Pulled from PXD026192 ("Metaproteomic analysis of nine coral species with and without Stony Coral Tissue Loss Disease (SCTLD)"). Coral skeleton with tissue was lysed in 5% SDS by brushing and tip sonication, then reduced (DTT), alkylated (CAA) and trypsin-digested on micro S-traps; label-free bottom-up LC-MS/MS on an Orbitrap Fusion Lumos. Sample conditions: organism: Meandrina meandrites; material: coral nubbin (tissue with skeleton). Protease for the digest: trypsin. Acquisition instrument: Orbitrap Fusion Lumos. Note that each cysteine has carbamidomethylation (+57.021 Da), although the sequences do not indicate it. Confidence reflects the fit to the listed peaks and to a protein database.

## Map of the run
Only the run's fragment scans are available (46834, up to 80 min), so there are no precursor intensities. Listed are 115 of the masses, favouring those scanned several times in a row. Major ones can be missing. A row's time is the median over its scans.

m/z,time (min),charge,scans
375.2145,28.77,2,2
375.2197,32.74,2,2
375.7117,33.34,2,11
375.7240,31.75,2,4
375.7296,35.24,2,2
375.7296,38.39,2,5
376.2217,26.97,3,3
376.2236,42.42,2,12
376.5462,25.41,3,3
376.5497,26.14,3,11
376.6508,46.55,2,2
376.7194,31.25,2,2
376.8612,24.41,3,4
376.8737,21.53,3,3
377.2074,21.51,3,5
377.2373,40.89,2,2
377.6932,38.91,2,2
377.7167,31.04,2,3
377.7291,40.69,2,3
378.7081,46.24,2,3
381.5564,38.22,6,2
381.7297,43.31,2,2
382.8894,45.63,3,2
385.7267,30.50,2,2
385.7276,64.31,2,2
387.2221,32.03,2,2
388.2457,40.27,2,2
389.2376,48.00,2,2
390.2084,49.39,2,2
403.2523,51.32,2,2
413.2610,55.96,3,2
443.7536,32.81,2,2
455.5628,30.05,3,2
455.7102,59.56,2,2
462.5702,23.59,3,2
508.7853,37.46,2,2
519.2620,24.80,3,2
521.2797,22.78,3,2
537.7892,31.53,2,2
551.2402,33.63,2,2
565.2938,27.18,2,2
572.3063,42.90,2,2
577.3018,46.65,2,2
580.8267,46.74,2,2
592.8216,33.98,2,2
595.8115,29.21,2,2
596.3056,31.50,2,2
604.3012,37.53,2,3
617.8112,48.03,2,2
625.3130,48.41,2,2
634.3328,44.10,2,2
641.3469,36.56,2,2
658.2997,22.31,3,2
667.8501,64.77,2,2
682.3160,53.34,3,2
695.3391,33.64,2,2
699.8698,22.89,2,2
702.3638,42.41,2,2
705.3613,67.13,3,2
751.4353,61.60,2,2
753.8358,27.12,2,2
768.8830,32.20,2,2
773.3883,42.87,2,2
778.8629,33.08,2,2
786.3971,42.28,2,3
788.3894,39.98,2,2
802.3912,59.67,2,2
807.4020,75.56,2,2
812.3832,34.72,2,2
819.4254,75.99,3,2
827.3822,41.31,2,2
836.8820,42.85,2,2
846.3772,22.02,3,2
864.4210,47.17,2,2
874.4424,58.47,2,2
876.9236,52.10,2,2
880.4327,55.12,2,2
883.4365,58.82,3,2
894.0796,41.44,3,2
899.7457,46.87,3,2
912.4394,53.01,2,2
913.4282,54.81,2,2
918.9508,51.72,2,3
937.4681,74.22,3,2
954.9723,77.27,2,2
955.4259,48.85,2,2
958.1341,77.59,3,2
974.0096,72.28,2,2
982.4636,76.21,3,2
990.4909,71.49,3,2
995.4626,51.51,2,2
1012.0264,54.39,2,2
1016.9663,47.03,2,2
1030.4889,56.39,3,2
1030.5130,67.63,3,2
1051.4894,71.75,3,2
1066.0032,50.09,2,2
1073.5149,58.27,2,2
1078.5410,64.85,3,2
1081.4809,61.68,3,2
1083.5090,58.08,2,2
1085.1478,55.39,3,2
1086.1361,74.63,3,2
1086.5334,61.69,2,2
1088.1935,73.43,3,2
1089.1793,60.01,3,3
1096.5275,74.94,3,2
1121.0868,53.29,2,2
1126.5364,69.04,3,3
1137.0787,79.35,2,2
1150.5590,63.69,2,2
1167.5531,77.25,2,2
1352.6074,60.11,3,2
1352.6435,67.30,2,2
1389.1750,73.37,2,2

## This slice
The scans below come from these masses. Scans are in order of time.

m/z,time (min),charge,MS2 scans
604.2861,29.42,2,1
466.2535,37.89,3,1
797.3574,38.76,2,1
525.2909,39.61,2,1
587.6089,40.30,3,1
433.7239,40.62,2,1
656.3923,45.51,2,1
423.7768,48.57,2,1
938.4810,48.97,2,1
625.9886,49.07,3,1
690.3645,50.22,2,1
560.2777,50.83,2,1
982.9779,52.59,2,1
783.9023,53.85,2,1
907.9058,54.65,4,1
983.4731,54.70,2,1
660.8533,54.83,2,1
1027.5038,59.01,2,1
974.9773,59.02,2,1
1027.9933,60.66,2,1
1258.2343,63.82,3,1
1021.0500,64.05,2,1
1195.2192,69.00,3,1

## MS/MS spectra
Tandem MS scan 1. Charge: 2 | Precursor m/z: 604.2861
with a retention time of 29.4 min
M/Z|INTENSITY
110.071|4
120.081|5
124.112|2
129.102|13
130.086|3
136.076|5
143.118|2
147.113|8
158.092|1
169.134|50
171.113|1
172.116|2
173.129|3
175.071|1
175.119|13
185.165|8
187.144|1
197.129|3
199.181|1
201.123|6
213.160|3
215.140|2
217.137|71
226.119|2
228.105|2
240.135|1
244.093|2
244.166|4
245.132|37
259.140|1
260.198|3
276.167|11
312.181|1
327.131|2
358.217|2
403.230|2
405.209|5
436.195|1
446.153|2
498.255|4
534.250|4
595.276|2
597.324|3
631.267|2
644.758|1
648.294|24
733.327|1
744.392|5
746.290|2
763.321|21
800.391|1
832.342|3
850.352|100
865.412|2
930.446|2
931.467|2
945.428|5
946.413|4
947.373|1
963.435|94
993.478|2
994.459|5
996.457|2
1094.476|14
Peak assignments: y(1) +R 175.12, y(2) +T 276.17, y(3) +E 405.21, y(4) +E 534.25, y(5) +N 648.29, y(6) +D 763.32, y(7) +S 850.35, y(8) +I 963.44, y(9) +M 1094.48, b(2) +IM 245.13, b(3) +I 358.22, y(1)-17 158.09, y(2)-17 259.14, y(5)-17 631.27, y(6)-17 746.29, y(7)-18 832.34, y(8)-18 945.43, y(8)-17 946.41, a(2) 217.14, p-18(2+) 595.28, int(IS-28) 173.13, int(IS) 201.12, int(NE) 244.09, int(SDNE) 446.15
What it could be: {"IMISDNEETR": "99%"}

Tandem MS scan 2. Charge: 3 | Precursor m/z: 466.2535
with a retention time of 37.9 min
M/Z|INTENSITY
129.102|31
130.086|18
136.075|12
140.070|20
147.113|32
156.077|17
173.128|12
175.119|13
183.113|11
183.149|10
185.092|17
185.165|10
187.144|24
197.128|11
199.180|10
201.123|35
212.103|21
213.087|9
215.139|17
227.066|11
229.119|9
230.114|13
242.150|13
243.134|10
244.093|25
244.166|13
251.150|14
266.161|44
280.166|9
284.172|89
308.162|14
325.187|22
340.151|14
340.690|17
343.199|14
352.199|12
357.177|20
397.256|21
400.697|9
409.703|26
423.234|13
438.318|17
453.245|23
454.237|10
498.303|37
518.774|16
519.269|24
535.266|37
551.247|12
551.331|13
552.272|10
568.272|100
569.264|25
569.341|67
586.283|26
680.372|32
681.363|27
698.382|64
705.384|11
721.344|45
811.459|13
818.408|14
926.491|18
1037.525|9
Peak assignments: y(1) +K 147.11, y(2) +H 284.17, y(3) +I 397.26, y(4) +T 498.30, y(5) +A 569.34, y(6) +E 698.38, y(7) +L 811.46, y(8) +D 926.49, b(2) +QT 230.11, b(3) +I 343.20, b(5) +QD 586.28, y(1)-18 129.10, y(1)-17 130.09, y(2)-18 266.16, y(5)-18 551.33, y(6)-18 680.37, y(6)-18(2+) 340.69, y(9)-17 1037.53, y(9)-18(2+) 518.77, y(9)-17(2+) 519.27, b(2)-18 212.10, b(2)-17 213.09, b(3)-18 325.19, b(4)-18 453.25, b(5)-18 568.27, b(6)-18 681.36, int(TI-28) 187.14, int(TI-18) 197.13, int(DL-28) 201.12, int(TI) 215.14, int(DL) 229.12, int(IQ) 242.15, int(LE) 243.13, int(QD) 244.09, int(IH) 251.15, int(TIH) 352.20, int(IQD) 357.18, int(ATIH) 423.23
What it could be: {"QTIQDLEATIHK": "99%"}

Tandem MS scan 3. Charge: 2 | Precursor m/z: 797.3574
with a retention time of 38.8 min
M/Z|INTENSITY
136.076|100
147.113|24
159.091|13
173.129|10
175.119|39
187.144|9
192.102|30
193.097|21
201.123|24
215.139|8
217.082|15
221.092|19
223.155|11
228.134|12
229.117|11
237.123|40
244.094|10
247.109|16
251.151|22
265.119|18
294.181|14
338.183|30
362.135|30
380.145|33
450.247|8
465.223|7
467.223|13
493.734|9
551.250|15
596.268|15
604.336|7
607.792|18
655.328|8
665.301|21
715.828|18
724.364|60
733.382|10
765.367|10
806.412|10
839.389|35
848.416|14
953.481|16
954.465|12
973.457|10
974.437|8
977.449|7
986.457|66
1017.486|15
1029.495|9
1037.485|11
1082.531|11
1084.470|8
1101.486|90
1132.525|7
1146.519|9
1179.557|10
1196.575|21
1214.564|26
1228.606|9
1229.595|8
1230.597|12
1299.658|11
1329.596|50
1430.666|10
Peak assignments: y(1) +R 175.12, y(2) +Y 338.18, y(3) +E 467.22, y(4) +E 596.27, y(5) +K 724.36, y(6) +D 839.39, y(7) +F 986.46, y(7)(2+) 493.73, y(8) +D 1101.49, y(8)(2+) 551.25, y(9) +I 1214.56, y(9)(2+) 607.79, y(10) +D 1329.60, y(10)(2+) 665.30, y(11)(2+) +T 715.83, b(2) +YT 265.12, b(3) +D 380.15, b(2)-18 247.11, b(3)-18 362.14, a(2) 237.12, int(DI-28) 201.12, int(TD) 217.08, int(DI) 229.12, Imm-Y 136.08
What it could be: {"YTDIDFDKEEYR": "99%"}

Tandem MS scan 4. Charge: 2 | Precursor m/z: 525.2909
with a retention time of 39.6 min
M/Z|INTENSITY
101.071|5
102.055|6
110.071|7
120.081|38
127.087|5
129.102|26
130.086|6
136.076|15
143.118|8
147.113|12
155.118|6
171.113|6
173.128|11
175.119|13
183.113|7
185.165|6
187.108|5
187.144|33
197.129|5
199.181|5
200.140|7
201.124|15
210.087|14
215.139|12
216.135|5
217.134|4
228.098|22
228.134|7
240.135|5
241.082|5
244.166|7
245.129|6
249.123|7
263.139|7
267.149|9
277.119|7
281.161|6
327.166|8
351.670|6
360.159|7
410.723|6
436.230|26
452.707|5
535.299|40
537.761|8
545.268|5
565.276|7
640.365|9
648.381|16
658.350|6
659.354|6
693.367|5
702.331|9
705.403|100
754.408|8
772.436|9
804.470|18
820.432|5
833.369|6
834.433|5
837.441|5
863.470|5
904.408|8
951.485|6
Peak assignments: y(1) +R 175.12, y(4) +GFG 436.23, y(5) +V 535.30, y(6) +I 648.38, y(7) +G 705.40, y(8) +V 804.47, b(3)-18 228.10, b(4)-18 327.17, Imm-F 120.08
What it could be: {"GSTVGIVGFGR": "99%"}

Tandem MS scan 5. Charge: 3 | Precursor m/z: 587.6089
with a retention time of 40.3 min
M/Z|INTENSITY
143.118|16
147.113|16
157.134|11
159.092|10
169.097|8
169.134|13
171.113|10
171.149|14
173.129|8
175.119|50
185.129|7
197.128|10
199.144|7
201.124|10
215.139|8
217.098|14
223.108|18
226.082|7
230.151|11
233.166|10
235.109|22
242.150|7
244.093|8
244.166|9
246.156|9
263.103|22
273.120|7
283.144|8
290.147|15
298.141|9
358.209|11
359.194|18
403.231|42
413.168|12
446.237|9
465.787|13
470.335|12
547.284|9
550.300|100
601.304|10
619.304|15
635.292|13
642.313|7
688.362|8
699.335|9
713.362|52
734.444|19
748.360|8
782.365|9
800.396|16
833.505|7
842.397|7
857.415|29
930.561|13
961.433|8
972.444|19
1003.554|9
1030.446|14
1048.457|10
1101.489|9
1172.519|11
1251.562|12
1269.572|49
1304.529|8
Peak assignments: y(1) +R 175.12, y(2) +D 290.15, y(3) +I 403.23, y(4) +F 550.30, y(5) +Y 713.36, y(10) 1172.52, y(11) +P 1269.57, y(11)(2+) 635.29, y(12)(2+) +K 699.34, b(2) +FD 263.10, b(10) 1048.46, y(2)-17 273.12, y(11)-18 1251.56, b(10)-18 1030.45, a(2) 235.11, int(TK) 230.15
What it could be: {"FDTKPGEDGTYFIDR": "99%"}

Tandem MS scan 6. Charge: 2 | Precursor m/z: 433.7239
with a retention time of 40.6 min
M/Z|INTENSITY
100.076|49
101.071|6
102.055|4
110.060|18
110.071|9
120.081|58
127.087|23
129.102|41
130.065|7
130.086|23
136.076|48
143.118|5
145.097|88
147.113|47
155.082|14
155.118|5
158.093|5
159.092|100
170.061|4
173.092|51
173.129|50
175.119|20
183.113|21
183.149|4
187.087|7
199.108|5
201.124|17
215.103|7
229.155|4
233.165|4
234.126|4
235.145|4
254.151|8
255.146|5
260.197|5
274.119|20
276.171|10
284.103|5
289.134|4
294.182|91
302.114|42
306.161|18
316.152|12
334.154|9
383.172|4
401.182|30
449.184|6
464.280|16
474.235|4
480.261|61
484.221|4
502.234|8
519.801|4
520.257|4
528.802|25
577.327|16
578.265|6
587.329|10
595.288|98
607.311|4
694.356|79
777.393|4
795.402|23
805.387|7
Peak assignments: y(1) +K 147.11, y(2) +F 294.18, y(3) +W 480.26, y(4) +D 595.29, y(5) +V 694.36, y(6) +T 795.40, b(2) +AT 173.09, y(1)-18 129.10, y(1)-17 130.09, y(2)-18 276.17, y(4)-17 578.27, y(6)-18 777.39, b(2)-18 155.08, b(3)-18 254.15, a(2) 145.10, int(TV-28) 173.13, int(TV-18) 183.11, int(TV) 201.12, int(VD) 215.10, int(DW-28) 274.12, int(DW) 302.11, int(WF-28) 306.16, int(TVD) 316.15, int(WF) 334.15, int(VDW) 401.18, int(DWF) 449.18, int(TVDW) 502.23, Imm-F 120.08, Imm-W 159.09
What it could be: {"ATVDWFK": "99%"}

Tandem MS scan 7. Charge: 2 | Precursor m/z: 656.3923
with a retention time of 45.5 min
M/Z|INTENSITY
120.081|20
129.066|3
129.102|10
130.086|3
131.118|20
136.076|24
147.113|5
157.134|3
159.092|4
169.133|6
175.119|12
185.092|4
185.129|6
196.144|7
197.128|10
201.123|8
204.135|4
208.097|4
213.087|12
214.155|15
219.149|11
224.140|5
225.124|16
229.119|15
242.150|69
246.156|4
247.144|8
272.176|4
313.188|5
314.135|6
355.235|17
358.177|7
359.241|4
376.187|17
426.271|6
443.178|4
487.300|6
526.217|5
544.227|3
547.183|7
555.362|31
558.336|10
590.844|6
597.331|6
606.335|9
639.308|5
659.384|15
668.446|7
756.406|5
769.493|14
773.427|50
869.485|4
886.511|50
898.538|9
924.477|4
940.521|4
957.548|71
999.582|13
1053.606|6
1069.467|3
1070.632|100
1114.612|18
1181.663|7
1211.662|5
Peak assignments: y(2) +GR(me) 246.16, y(3) +L 359.24, y(4) +Q 487.30, y(5) +A 558.34, y(6) +T 659.38, y(7) +N 773.43, y(8) +L 886.51, y(9) +A 957.55, y(10) +L 1070.63, b(2) +LQ 242.15, b(3) +L 355.24, b(4) +A 426.27, y(7)-17 756.41, y(8)-17 869.49, y(9)-17 940.52, y(10)-17 1053.61, y(11)-17 1181.66, y(11)-18(2+) 590.84, b(2)-18 224.14, b(2)-17 225.12, a(2) 214.16, int(LA-28) 157.13, int(LA) 185.13, int(QLA) 313.19
What it could be: {"LQLALNTAQLGR(me)": "60%", "anything else": "40%"}

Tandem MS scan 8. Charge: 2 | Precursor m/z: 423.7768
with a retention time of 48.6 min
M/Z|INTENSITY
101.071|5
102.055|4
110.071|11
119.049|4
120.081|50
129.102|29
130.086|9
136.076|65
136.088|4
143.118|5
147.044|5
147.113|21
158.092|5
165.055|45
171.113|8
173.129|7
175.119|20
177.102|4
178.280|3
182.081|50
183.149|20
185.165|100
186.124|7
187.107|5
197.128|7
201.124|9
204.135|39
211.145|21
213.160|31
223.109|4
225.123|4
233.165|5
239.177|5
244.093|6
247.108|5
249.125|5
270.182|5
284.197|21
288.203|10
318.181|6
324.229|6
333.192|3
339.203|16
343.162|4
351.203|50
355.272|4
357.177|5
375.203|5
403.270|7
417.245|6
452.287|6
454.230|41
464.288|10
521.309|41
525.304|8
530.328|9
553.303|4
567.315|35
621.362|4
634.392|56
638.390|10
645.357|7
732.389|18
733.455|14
Peak assignments: y(1) +K 147.11, y(2) +G 204.14, y(3) +F 351.20, y(4) +L 464.29, y(5) +G 521.31, y(6) +I 634.39, y(7) +V 733.46, b(2) +IV 213.16, y(1)-18 129.10, y(1)-17 130.09, y(2)-18 186.12, y(2)-17 187.11, y(3)-18 333.19, a(2) 185.17, int(IG-28) 143.12, int(IG) 171.11, int(VIG) 270.18, int(IGL) 284.20, int(GLF) 318.18, int(GLFG) 375.20, Imm-F 120.08
What it could be: {"IVIGLFGK": "99%"}

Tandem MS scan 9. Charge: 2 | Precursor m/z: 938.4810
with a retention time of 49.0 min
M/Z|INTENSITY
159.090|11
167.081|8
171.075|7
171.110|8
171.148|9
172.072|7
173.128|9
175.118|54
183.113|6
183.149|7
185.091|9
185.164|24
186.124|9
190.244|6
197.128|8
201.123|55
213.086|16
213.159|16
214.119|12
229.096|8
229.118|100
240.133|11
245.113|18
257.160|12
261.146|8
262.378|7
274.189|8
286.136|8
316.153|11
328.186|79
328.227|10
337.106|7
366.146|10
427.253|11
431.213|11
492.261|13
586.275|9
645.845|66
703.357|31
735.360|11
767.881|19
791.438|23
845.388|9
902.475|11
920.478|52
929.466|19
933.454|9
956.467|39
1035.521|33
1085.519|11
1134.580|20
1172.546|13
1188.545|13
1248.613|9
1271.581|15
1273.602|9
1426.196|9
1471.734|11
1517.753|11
Peak assignments: y(1) +R 175.12, y(2) +V 274.19, y(4) +SM 492.26, y(7) +SVL 791.44, y(8) +E 920.48, y(9) +D 1035.52, y(10) +V 1134.58, y(11)(2+) +R 645.85, y(12)(2+) +N(deam) 703.36, y(13)(2+) +E 767.88, b(2) +LV 213.16, b(5) +EEN(deam) 586.28, b(8) +RVD 956.47, b(9) +E 1085.52, b(10) +S 1172.55, b(13) +VLS 1471.73, y(2)-17 257.16, y(8)-18 902.48, y(13)-17 1517.75, a(2) 185.16, p-18(2+) 929.47, int(LS-28) 173.13, int(LS-18) 183.11, int(LS) 201.12, int(VE) 229.12, int(ESV) 316.15
What it could be: {"LVEEN(deam)RVDESVLSMVR": "99%"}

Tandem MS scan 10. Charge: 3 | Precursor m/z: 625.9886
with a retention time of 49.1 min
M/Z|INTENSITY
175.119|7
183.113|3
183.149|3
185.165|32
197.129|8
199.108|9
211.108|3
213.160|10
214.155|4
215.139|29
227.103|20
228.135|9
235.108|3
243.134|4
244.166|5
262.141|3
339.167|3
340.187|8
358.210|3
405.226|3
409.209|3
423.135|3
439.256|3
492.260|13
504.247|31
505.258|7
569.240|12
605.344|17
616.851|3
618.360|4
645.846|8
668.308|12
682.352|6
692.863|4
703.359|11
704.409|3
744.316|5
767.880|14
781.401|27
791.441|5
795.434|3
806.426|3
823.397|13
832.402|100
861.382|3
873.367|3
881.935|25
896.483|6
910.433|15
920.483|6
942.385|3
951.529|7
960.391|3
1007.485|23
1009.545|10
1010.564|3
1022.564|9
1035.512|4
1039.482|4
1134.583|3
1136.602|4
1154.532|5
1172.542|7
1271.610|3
The same neutral mass as scan 9, in a different charge state and at about the same time. Shared peaks include that scan's y(4), y(7), y(8), y(9), y(10), y(11)(2+), y(12)(2+) and y(13)(2+).
Peak assignments: y(1) +R 175.12, y(3) +MV 405.23, y(4) +S 492.26, y(5) +L 605.34, y(6) +V 704.41, y(7) +S 791.44, y(8) +E 920.48, y(9) +D 1035.51, y(10) +V 1134.58, y(11)(2+) +R 645.85, y(12)(2+) +N(deam) 703.36, y(13)(2+) +E 767.88, y(14)(2+) +E 832.40, y(15)(2+) +V 881.94, b(2) +LV 213.16, b(10) 1172.54, b(11) +V 1271.61, y(14)-18(2+) 823.40, b(5)-17 569.24, b(10)-18 1154.53, a(2) 185.17
What it could be: {"LVEEN(deam)RVDESVLSMVR": "99%"}

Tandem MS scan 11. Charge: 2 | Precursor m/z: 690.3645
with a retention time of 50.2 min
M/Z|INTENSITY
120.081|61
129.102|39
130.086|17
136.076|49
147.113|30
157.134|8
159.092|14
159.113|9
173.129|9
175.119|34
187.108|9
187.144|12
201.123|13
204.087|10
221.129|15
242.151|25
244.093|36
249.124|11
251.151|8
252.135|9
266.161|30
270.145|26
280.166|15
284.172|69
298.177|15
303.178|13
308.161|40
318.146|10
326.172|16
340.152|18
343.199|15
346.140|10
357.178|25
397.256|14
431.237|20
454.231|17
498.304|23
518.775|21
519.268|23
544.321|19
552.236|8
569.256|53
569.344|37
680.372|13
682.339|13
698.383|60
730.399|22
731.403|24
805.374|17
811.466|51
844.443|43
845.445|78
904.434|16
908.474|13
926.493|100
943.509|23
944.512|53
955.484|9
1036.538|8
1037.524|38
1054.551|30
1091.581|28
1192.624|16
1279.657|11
Relative to scan 2, this peptide measures about 17.02 Da lighter. Recurring here: that scan's y(1), y(2), y(3), y(4), y(5), y(6), y(7) and y(8). Moved by the same mass: that scan's b(3) to 326.17, b(5) to 569.26.
Peak assignments: y(1) +K 147.11, y(2) +H 284.17, y(3) +I 397.26, y(4) +T 498.30, y(5) +A 569.34, y(6) +E 698.38, y(7) +L 811.47, y(8) +D 926.49, y(9) +Q 1054.55, b(3) +(pyro)-QTI 326.17, b(4) +Q 454.23, b(5) +D 569.26, b(6) +L 682.34, y(1)-18 129.10, y(1)-17 130.09, y(2)-18 266.16, y(6)-18 680.37, y(9)-18 1036.54, y(9)-17 1037.52, y(9)-18(2+) 518.78, y(9)-17(2+) 519.27, b(3)-18 308.16, b(5)-17 552.24, a(3) 298.18, int(IQ) 242.15, int(QD) 244.09, int(IH) 251.15, int(TIQ) 343.20, int(IQD) 357.18
What it could be: {"(pyro)-QTIQDLEATIHK": "99%"}

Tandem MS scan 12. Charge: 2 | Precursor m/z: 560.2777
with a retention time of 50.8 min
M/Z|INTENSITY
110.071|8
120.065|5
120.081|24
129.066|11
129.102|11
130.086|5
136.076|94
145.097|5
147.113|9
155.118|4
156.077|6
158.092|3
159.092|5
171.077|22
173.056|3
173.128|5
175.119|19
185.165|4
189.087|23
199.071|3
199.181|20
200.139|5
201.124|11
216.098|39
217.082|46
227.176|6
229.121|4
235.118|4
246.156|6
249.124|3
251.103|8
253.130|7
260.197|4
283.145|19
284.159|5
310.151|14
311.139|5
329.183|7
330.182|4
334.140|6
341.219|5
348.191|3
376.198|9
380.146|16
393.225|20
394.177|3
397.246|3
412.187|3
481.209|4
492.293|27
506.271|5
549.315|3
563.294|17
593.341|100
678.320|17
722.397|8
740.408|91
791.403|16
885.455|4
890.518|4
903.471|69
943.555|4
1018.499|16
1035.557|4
Peak assignments: y(1) +R 175.12, y(2) +A 246.16, y(3) +F 393.23, y(4) +V 492.29, y(5) +T 593.34, y(6) +F 740.41, y(7) +Y 903.47, y(8) +D 1018.50, b(2) +TD 217.08, b(3) +Y 380.15, y(1)-17 158.09, y(3)-17 376.20, y(6)-18 722.40, y(7)-18 885.46, b(2)-18 199.07, a(2) 189.09, int(TV-28) 173.13, int(TV) 201.12, int(FT) 249.12, int(YF-28) 283.15, int(YF) 311.14, int(FTV-18) 330.18, int(FTV) 348.19, int(YFT-18) 394.18, int(YFT) 412.19, Imm-F 120.08, Imm-Y 136.08
What it could be: {"TDYFTVFAR": "99%"}

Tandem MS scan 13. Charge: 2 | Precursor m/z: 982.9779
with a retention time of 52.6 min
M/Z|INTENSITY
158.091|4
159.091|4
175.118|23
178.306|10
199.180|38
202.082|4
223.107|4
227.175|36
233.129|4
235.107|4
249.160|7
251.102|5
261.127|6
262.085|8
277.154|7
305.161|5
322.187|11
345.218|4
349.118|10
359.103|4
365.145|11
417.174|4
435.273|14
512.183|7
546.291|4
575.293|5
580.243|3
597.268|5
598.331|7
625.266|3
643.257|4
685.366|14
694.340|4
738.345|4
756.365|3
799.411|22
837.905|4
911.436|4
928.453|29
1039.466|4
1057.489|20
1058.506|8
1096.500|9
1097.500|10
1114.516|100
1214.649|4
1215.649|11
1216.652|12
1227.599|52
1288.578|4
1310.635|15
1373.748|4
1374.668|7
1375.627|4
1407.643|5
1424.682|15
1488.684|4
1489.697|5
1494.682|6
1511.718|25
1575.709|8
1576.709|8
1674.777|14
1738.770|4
Peak assignments: y(1) +R 175.12, y(2) +F 322.19, y(3) +L 435.27, y(4) +Y 598.33, y(5) +S 685.37, y(6) +N 799.41, y(7) +E 928.45, y(8) +E 1057.49, y(9) +G 1114.52, y(10) +I 1227.60, y(12) +NM(ox) 1488.68, y(13) +S 1575.71, y(14) +Y 1738.77, b(2) +IL 227.18, b(6) 738.35, y(1)-17 158.09, y(2)-17 305.16, y(7)-17 911.44, y(9)-18 1096.50, y(9)-17 1097.50, y(11)-64 1310.64, y(12)-64 1424.68, y(13)-64 1511.72, y(14)-64 1674.78, a(2) 199.18, int(SN) 202.08, int(YS-28) 223.11, int(LY-28) 249.16, int(YS) 251.10, int(M(ox)I) 261.13, int(NM(ox)) 262.09, int(LY) 277.15, int(SNM(ox)) 349.12, int(YSN) 365.15, int(YSNM(ox)) 512.18, y(12) 13C 1489.70, y(13) 13C 1576.71
What it could be: {"ILYSNM(ox)IGEENSYLFR": "99%"}

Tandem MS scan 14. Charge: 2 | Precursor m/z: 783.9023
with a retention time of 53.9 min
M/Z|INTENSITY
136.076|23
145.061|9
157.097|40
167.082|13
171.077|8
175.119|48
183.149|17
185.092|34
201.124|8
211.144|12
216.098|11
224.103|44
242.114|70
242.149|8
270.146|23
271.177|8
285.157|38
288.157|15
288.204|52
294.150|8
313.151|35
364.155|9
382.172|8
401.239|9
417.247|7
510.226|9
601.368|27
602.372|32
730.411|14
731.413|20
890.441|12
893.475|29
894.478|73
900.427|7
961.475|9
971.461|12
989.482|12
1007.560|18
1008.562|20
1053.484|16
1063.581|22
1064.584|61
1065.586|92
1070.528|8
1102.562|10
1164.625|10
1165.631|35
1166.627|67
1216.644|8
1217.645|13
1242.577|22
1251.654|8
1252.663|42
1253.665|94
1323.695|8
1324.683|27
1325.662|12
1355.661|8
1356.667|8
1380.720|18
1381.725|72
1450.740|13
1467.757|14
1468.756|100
Peak assignments: y(2) +M(ox)K 294.15, y(4) +TN(deam) 510.23, y(9) 1053.48, b(3) +SSL 288.16, b(4) +L 401.24, y(9)-64 989.48, y(10)-64 1102.56, b(3)-18 270.15
What it could be: {"SSLLLSVEEVTN(deam)M(ox)K": "20%", "LPIGDVATQYFADR selected as M+1": "15%", "anything else": "65%"}

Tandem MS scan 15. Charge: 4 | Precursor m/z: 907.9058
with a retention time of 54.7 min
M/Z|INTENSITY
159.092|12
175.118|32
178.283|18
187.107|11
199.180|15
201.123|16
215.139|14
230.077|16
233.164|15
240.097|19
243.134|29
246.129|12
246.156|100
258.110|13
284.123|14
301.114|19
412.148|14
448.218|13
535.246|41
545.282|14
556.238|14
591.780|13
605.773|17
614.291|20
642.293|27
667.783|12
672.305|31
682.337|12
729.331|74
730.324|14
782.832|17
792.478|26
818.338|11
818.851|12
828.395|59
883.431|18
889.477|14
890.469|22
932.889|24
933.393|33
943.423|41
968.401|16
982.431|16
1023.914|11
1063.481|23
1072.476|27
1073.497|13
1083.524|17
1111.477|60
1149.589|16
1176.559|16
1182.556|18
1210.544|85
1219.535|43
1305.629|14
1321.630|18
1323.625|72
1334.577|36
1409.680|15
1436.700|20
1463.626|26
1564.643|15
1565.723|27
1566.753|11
Peak assignments: y(1) +R 175.12, y(2) +A 246.16, y(4) +SD 448.22, y(5) +S 535.25, y(6) +H 672.31, y(7) +G 729.33, y(8) +V 828.40, y(9) +D 943.42, y(10) +E 1072.48, y(11) +F 1219.54, y(12) +N(deam) 1334.58, y(12)(2+) 667.78, y(13) +E 1463.63, y(14) +T 1564.64, y(14)(2+) 782.83, y(15)(2+) +A 818.34, y(18)(2+) +GGD 932.89, y(19)(2+) +A 968.40, b(5) 642.29, b(9) 982.43, b(10) +E 1111.48, b(10)(2+) 556.24, b(11) +V 1210.54, b(11)(2+) 605.77, b(12) +L 1323.63, b(13) +L 1436.70, b(14) +E 1565.72, b(21)(2+) 1083.52, y(20)-17(2+) 1023.91, b(12)-18 1305.63, a(2) 233.16, a(5) 614.29, int(LE-28) 215.14, int(GGD) 230.08, int(EQ-18) 240.10, int(LE) 243.13, int(EQ) 258.11, int(AGGD) 301.11, y(18)(2+) 13C 933.39
What it could be: {"FLDEHPGGEEVLLEQAGGDATEN(deam)FEDVGHSSDAR": "99%"}

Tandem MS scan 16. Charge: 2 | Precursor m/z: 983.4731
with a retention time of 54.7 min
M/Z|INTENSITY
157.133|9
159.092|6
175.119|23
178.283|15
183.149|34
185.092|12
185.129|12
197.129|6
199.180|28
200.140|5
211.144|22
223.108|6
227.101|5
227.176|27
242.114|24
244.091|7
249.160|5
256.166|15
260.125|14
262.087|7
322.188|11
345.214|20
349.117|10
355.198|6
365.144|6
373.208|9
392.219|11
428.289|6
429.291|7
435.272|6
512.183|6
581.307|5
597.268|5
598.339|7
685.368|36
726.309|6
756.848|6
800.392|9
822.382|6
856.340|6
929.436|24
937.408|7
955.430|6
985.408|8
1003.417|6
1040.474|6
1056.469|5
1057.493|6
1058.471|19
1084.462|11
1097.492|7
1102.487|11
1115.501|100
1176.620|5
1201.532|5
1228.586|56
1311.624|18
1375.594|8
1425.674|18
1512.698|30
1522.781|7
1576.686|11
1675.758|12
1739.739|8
Against scan 13, this peptide measures about 0.99 Da heavier. Shared peaks include that scan's b(2), y(1), y(2), y(3), y(4) and y(5). Shifted by that mass: that scan's y(6) to 800.39, y(7) to 929.44, y(8) to 1058.47, y(9) to 1115.50, y(10) to 1228.59.
Peak assignments: y(1) +R 175.12, y(2) +F 322.19, y(3) +L 435.27, y(4) +Y 598.34, y(5) +S 685.37, y(6) +N(deam) 800.39, y(7) +E 929.44, y(8) +E 1058.47, y(9) +G 1115.50, y(10) +I 1228.59, y(13) +SNM(ox) 1576.69, y(14) +Y 1739.74, b(2) +IL 227.18, y(4)-17 581.31, y(8)-18 1040.47, y(9)-18 1097.49, y(11)-64 1311.62, y(12)-64 1425.67, y(13)-64 1512.70, y(14)-64 1675.76, a(2) 199.18, int(NM(ox)) 262.09, int(SNM(ox)) 349.12, int(YSN) 365.14, int(YSNM(ox)) 512.18
What it could be: {"ILYSNM(ox)IGEEN(deam)SYLFR": "99%"}

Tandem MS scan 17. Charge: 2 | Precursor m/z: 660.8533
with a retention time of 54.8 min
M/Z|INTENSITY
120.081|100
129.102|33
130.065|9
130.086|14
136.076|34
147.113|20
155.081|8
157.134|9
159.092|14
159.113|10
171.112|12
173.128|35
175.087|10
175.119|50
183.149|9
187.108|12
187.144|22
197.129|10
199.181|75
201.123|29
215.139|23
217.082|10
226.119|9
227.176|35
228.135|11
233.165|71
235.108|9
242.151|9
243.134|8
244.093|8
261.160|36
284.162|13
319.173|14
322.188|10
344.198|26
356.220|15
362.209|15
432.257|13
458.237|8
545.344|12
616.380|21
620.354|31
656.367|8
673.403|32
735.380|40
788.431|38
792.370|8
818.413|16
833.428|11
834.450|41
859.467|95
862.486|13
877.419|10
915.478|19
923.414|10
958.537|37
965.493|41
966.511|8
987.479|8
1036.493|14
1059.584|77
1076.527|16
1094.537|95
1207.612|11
Peak assignments: y(1) +R 175.12, y(2) +F 322.19, y(5) +ANI 620.35, y(6) +D 735.38, y(7) +V 834.45, y(8) +M 965.49, y(9) +E 1094.54, y(10) +I 1207.61, b(2) +II 227.18, b(3) +E 356.22, y(9)-18 1076.53, a(2) 199.18, Imm-F 120.08
What it could be: {"IIEMVDANIFR": "99%"}

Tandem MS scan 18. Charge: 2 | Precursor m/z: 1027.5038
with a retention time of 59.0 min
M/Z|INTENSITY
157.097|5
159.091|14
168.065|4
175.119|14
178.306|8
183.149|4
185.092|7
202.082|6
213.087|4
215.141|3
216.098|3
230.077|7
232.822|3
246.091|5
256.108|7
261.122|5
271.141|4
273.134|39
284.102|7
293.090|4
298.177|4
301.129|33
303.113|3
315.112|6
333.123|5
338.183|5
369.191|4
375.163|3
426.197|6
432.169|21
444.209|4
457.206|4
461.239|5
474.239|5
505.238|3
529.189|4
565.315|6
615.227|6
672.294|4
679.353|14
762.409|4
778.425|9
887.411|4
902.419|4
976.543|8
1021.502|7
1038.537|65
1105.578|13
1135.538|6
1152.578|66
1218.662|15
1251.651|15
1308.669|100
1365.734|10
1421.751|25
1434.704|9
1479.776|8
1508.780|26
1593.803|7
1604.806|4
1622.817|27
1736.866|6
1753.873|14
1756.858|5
Peak assignments: y(1) +R 175.12, y(2) +Y 338.18, y(4) +NL 565.32, y(5) +N 679.35, y(6) +V 778.43, y(8) +PY 1038.54, y(9) +N 1152.58, y(10) +V 1251.65, y(11) +G 1308.67, y(12) +I 1421.75, y(13) +S 1508.78, y(14) +N 1622.82, y(15) +M 1753.87, b(2) +NW 301.13, b(3) +M 432.17, b(8) 902.42, y(8)-17 1021.50, y(14)-18 1604.81, b(2)-17 284.10, b(4)-17 529.19, b(5)-18 615.23, a(2) 273.13, int(GV) 157.10, int(NS) 202.08, int(MN) 246.09, int(PY) 261.12, int(GVN) 271.14, int(MNS-18) 315.11, int(MNS) 333.12, int(NPY) 375.16, int(NNLY) 505.24, Imm-W 159.09
What it could be: {"NWMNSIGVNPYVNNLYR": "99%"}

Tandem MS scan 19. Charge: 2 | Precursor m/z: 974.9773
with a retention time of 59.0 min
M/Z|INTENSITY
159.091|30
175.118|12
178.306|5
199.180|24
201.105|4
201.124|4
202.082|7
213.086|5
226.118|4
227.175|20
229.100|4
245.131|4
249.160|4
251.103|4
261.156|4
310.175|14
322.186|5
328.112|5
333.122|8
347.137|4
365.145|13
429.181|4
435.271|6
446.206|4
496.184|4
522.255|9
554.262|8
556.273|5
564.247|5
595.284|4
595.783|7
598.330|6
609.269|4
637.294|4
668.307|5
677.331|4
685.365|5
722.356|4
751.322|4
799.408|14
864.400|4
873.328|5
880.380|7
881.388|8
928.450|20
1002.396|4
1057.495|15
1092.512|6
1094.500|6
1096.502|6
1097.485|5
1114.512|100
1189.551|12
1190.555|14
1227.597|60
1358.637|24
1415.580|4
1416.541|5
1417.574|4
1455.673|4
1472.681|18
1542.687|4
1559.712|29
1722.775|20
Against scan 13, the neutral mass is about 16.00 Da lighter. Recurring here: scan 13's y(3), y(4), y(5), y(6), y(7), y(8), y(9) and y(10). Moved by the same mass: that scan's b(6) to 722.36, y(12) to 1472.68, y(13) to 1559.71, y(14) to 1722.78.
Peak assignments: y(1) +R 175.12, y(2) +F 322.19, y(3) +L 435.27, y(4) +Y 598.33, y(5) +S 685.37, y(6) +N 799.41, y(7) +E 928.45, y(8) +E 1057.50, y(9) +G 1114.51, y(10) +I 1227.60, y(11) +M 1358.64, y(12) +N 1472.68, y(13) +S 1559.71, y(14) +Y 1722.78, b(2) +IL 227.18, b(6) 722.36, y(9)-18 1096.50, y(9)-17 1097.49, y(13)-17 1542.69, a(2) 199.18, int(SN) 202.08, int(MI) 245.13, int(YS) 251.10, int(SNM) 333.12, int(YSN-18) 347.14, int(YSN) 365.15, int(SNMI) 446.21, int(YSNM) 496.18
What it could be: {"ILYSNMIGEENSYLFR": "99%"}

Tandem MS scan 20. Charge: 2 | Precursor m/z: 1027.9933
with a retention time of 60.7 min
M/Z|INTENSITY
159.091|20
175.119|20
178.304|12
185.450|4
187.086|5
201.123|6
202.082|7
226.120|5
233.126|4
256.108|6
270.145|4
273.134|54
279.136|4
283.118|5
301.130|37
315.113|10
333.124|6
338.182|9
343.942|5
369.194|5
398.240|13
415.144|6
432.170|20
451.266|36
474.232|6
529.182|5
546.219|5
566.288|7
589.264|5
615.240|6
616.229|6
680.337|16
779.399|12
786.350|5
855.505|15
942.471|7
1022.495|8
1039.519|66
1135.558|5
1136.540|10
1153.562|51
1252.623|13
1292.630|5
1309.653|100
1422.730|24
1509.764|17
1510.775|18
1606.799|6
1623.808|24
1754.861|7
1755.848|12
Relative to scan 18, the neutral mass is about 0.98 Da heavier. The peaks in common include scan 18's b(2), b(3), y(1) and y(2). Shifted by that mass: scan 18's y(4) to 566.29, y(5) to 680.34, y(6) to 779.40, y(8) to 1039.52, y(9) to 1153.56.
Peak assignments: y(1) +R 175.12, y(2) +Y 338.18, y(3) +L 451.27, y(4) +N(deam) 566.29, y(5) +N 680.34, y(6) +V 779.40, y(7) +Y 942.47, y(8) +P 1039.52, y(9) +N 1153.56, y(10) +V 1252.62, y(11) +G 1309.65, y(12) +I 1422.73, y(13) +S 1509.76, y(14) +N 1623.81, y(15) +M 1754.86, b(2) +NW 301.13, b(3) +M 432.17, b(4) +N 546.22, y(8)-17 1022.50, y(9)-17 1136.54, y(11)-17 1292.63, y(14)-17 1606.80, b(2)-18 283.12, b(3)-17 415.14, b(4)-17 529.18, b(5)-18 615.24, a(2) 273.13, int(SI) 201.12, int(NS) 202.08, int(MNS-18) 315.11, int(MNS) 333.12, int(VNPY) 474.23, int(PYVNN(deam)) 589.26, Imm-W 159.09, y(13) 13C 1510.78
What it could be: {"NWMNSIGVNPYVNN(deam)LYR": "98%"}

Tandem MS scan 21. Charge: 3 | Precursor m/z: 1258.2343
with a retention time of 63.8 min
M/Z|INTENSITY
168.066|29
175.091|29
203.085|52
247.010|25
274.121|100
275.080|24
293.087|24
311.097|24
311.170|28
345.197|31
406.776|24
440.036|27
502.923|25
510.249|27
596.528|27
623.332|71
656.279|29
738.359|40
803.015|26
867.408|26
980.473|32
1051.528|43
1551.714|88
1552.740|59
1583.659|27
Peak assignments: y(4) 510.25, y(5) +I 623.33, y(6) +D 738.36, y(7) +E 867.41, y(8) +L 980.47, y(9) +A 1051.53, y(14) 1551.71
What it could be: {"ASVSQTSANFCGSHCGVSIGVDGPSQMALEDIGMFR": "60%", "anything else": "40%"}

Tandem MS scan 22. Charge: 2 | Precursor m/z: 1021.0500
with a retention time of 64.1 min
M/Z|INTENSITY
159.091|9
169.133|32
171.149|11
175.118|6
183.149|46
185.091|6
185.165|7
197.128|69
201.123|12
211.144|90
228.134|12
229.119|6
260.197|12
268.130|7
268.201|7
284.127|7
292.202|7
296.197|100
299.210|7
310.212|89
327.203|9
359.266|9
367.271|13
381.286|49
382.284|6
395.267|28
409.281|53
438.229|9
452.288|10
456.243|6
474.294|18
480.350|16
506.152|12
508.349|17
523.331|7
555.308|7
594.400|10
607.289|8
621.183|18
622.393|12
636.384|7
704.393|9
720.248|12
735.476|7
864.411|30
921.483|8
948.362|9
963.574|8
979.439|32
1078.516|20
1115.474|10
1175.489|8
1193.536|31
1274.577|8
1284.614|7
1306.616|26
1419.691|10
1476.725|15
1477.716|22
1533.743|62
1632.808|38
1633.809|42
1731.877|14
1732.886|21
Peak assignments: y(2) +IK 260.20, y(7) 864.41, y(8) +D 979.44, y(9) +V 1078.52, y(10) +D 1193.54, y(11) +L 1306.62, y(12) +L 1419.69, y(13) +G 1476.73, y(14) +G 1533.74, y(15) +V 1632.81, y(16) +V 1731.88, b(2) +LP 211.14, b(3) +V 310.21, b(4) +V 409.28, b(5) +V 508.35, b(7) +GG 622.39, b(8) +L 735.48, b(3)-18 292.20, a(2) 183.15, a(4) 381.29, a(7) 594.40, int(PV-28) 169.13, int(PV) 197.13, int(LD-28) 201.12, int(GGL) 228.13, int(LD) 229.12, int(PVV) 296.20, int(VGGL) 327.20, int(PVVV) 395.27, int(PVVVG) 452.29, y(15) 13C 1633.81, y(16) 13C 1732.89
What it could be: {"LPVVVGGLLDVDCSEDIIK": "99%"}

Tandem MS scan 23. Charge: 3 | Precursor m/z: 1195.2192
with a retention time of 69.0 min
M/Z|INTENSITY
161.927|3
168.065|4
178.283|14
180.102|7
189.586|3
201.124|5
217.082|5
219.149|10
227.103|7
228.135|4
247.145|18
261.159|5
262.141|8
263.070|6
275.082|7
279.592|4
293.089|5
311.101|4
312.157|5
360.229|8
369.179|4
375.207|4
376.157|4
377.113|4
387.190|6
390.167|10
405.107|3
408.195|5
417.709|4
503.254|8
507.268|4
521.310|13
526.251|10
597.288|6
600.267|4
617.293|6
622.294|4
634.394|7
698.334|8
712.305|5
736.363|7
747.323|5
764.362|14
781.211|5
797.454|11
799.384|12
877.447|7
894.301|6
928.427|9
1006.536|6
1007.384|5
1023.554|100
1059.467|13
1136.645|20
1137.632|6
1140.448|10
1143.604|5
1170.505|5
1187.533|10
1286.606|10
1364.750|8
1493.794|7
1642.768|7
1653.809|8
Peak assignments: y(2) +DK 262.14, y(4) +TY 526.25, y(5) +A 597.29, y(6) +T 698.33, y(7) +T 799.38, y(8) +E 928.43, y(9) +M 1059.47, y(10) +Q 1187.53, y(11) +V 1286.61, y(15) 1642.77, b(4) 387.19, y(10)-17 1170.51, b(4)-18 369.18
What it could be: {"GIDTLEDVGCFGLTELGYGNNAVQMETTATYDK selected as M+1": "85%", "anything else": "15%"}

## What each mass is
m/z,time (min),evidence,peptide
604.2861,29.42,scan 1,IMISDNEETR
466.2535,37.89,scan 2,QTIQDLEATIHK
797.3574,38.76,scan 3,YTDIDFDKEEYR
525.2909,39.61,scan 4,GSTVGIVGFGR
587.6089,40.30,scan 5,FDTKPGEDGTYFIDR
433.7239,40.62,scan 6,ATVDWFK
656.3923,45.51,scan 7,LQLALNTAQLGR(me) (uncertain)
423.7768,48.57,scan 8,IVIGLFGK
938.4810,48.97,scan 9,LVEEN(deam)RVDESVLSMVR
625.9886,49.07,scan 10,LVEEN(deam)RVDESVLSMVR
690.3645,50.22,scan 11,(pyro)-QTIQDLEATIHK
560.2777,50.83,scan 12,TDYFTVFAR
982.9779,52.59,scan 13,ILYSNM(ox)IGEENSYLFR
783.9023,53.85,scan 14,SSLLLSVEEVTN(deam)M(ox)K (only a guess)
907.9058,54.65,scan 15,FLDEHPGGEEVLLEQAGGDATEN(deam)FEDVGHSSDAR
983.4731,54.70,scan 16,ILYSNM(ox)IGEEN(deam)SYLFR
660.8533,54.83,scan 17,IIEMVDANIFR
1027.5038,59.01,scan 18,NWMNSIGVNPYVNNLYR
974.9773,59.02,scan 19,ILYSNMIGEENSYLFR
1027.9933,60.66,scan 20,NWMNSIGVNPYVNN(deam)LYR
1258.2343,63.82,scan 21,ASVSQTSANFCGSHCGVSIGVDGPSQMALEDIGMFR (uncertain)
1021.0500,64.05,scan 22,LPVVVGGLLDVDCSEDIIK
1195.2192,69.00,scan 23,GIDTLEDVGCFGLTELGYGNNAVQMETTATYDK selected as M+1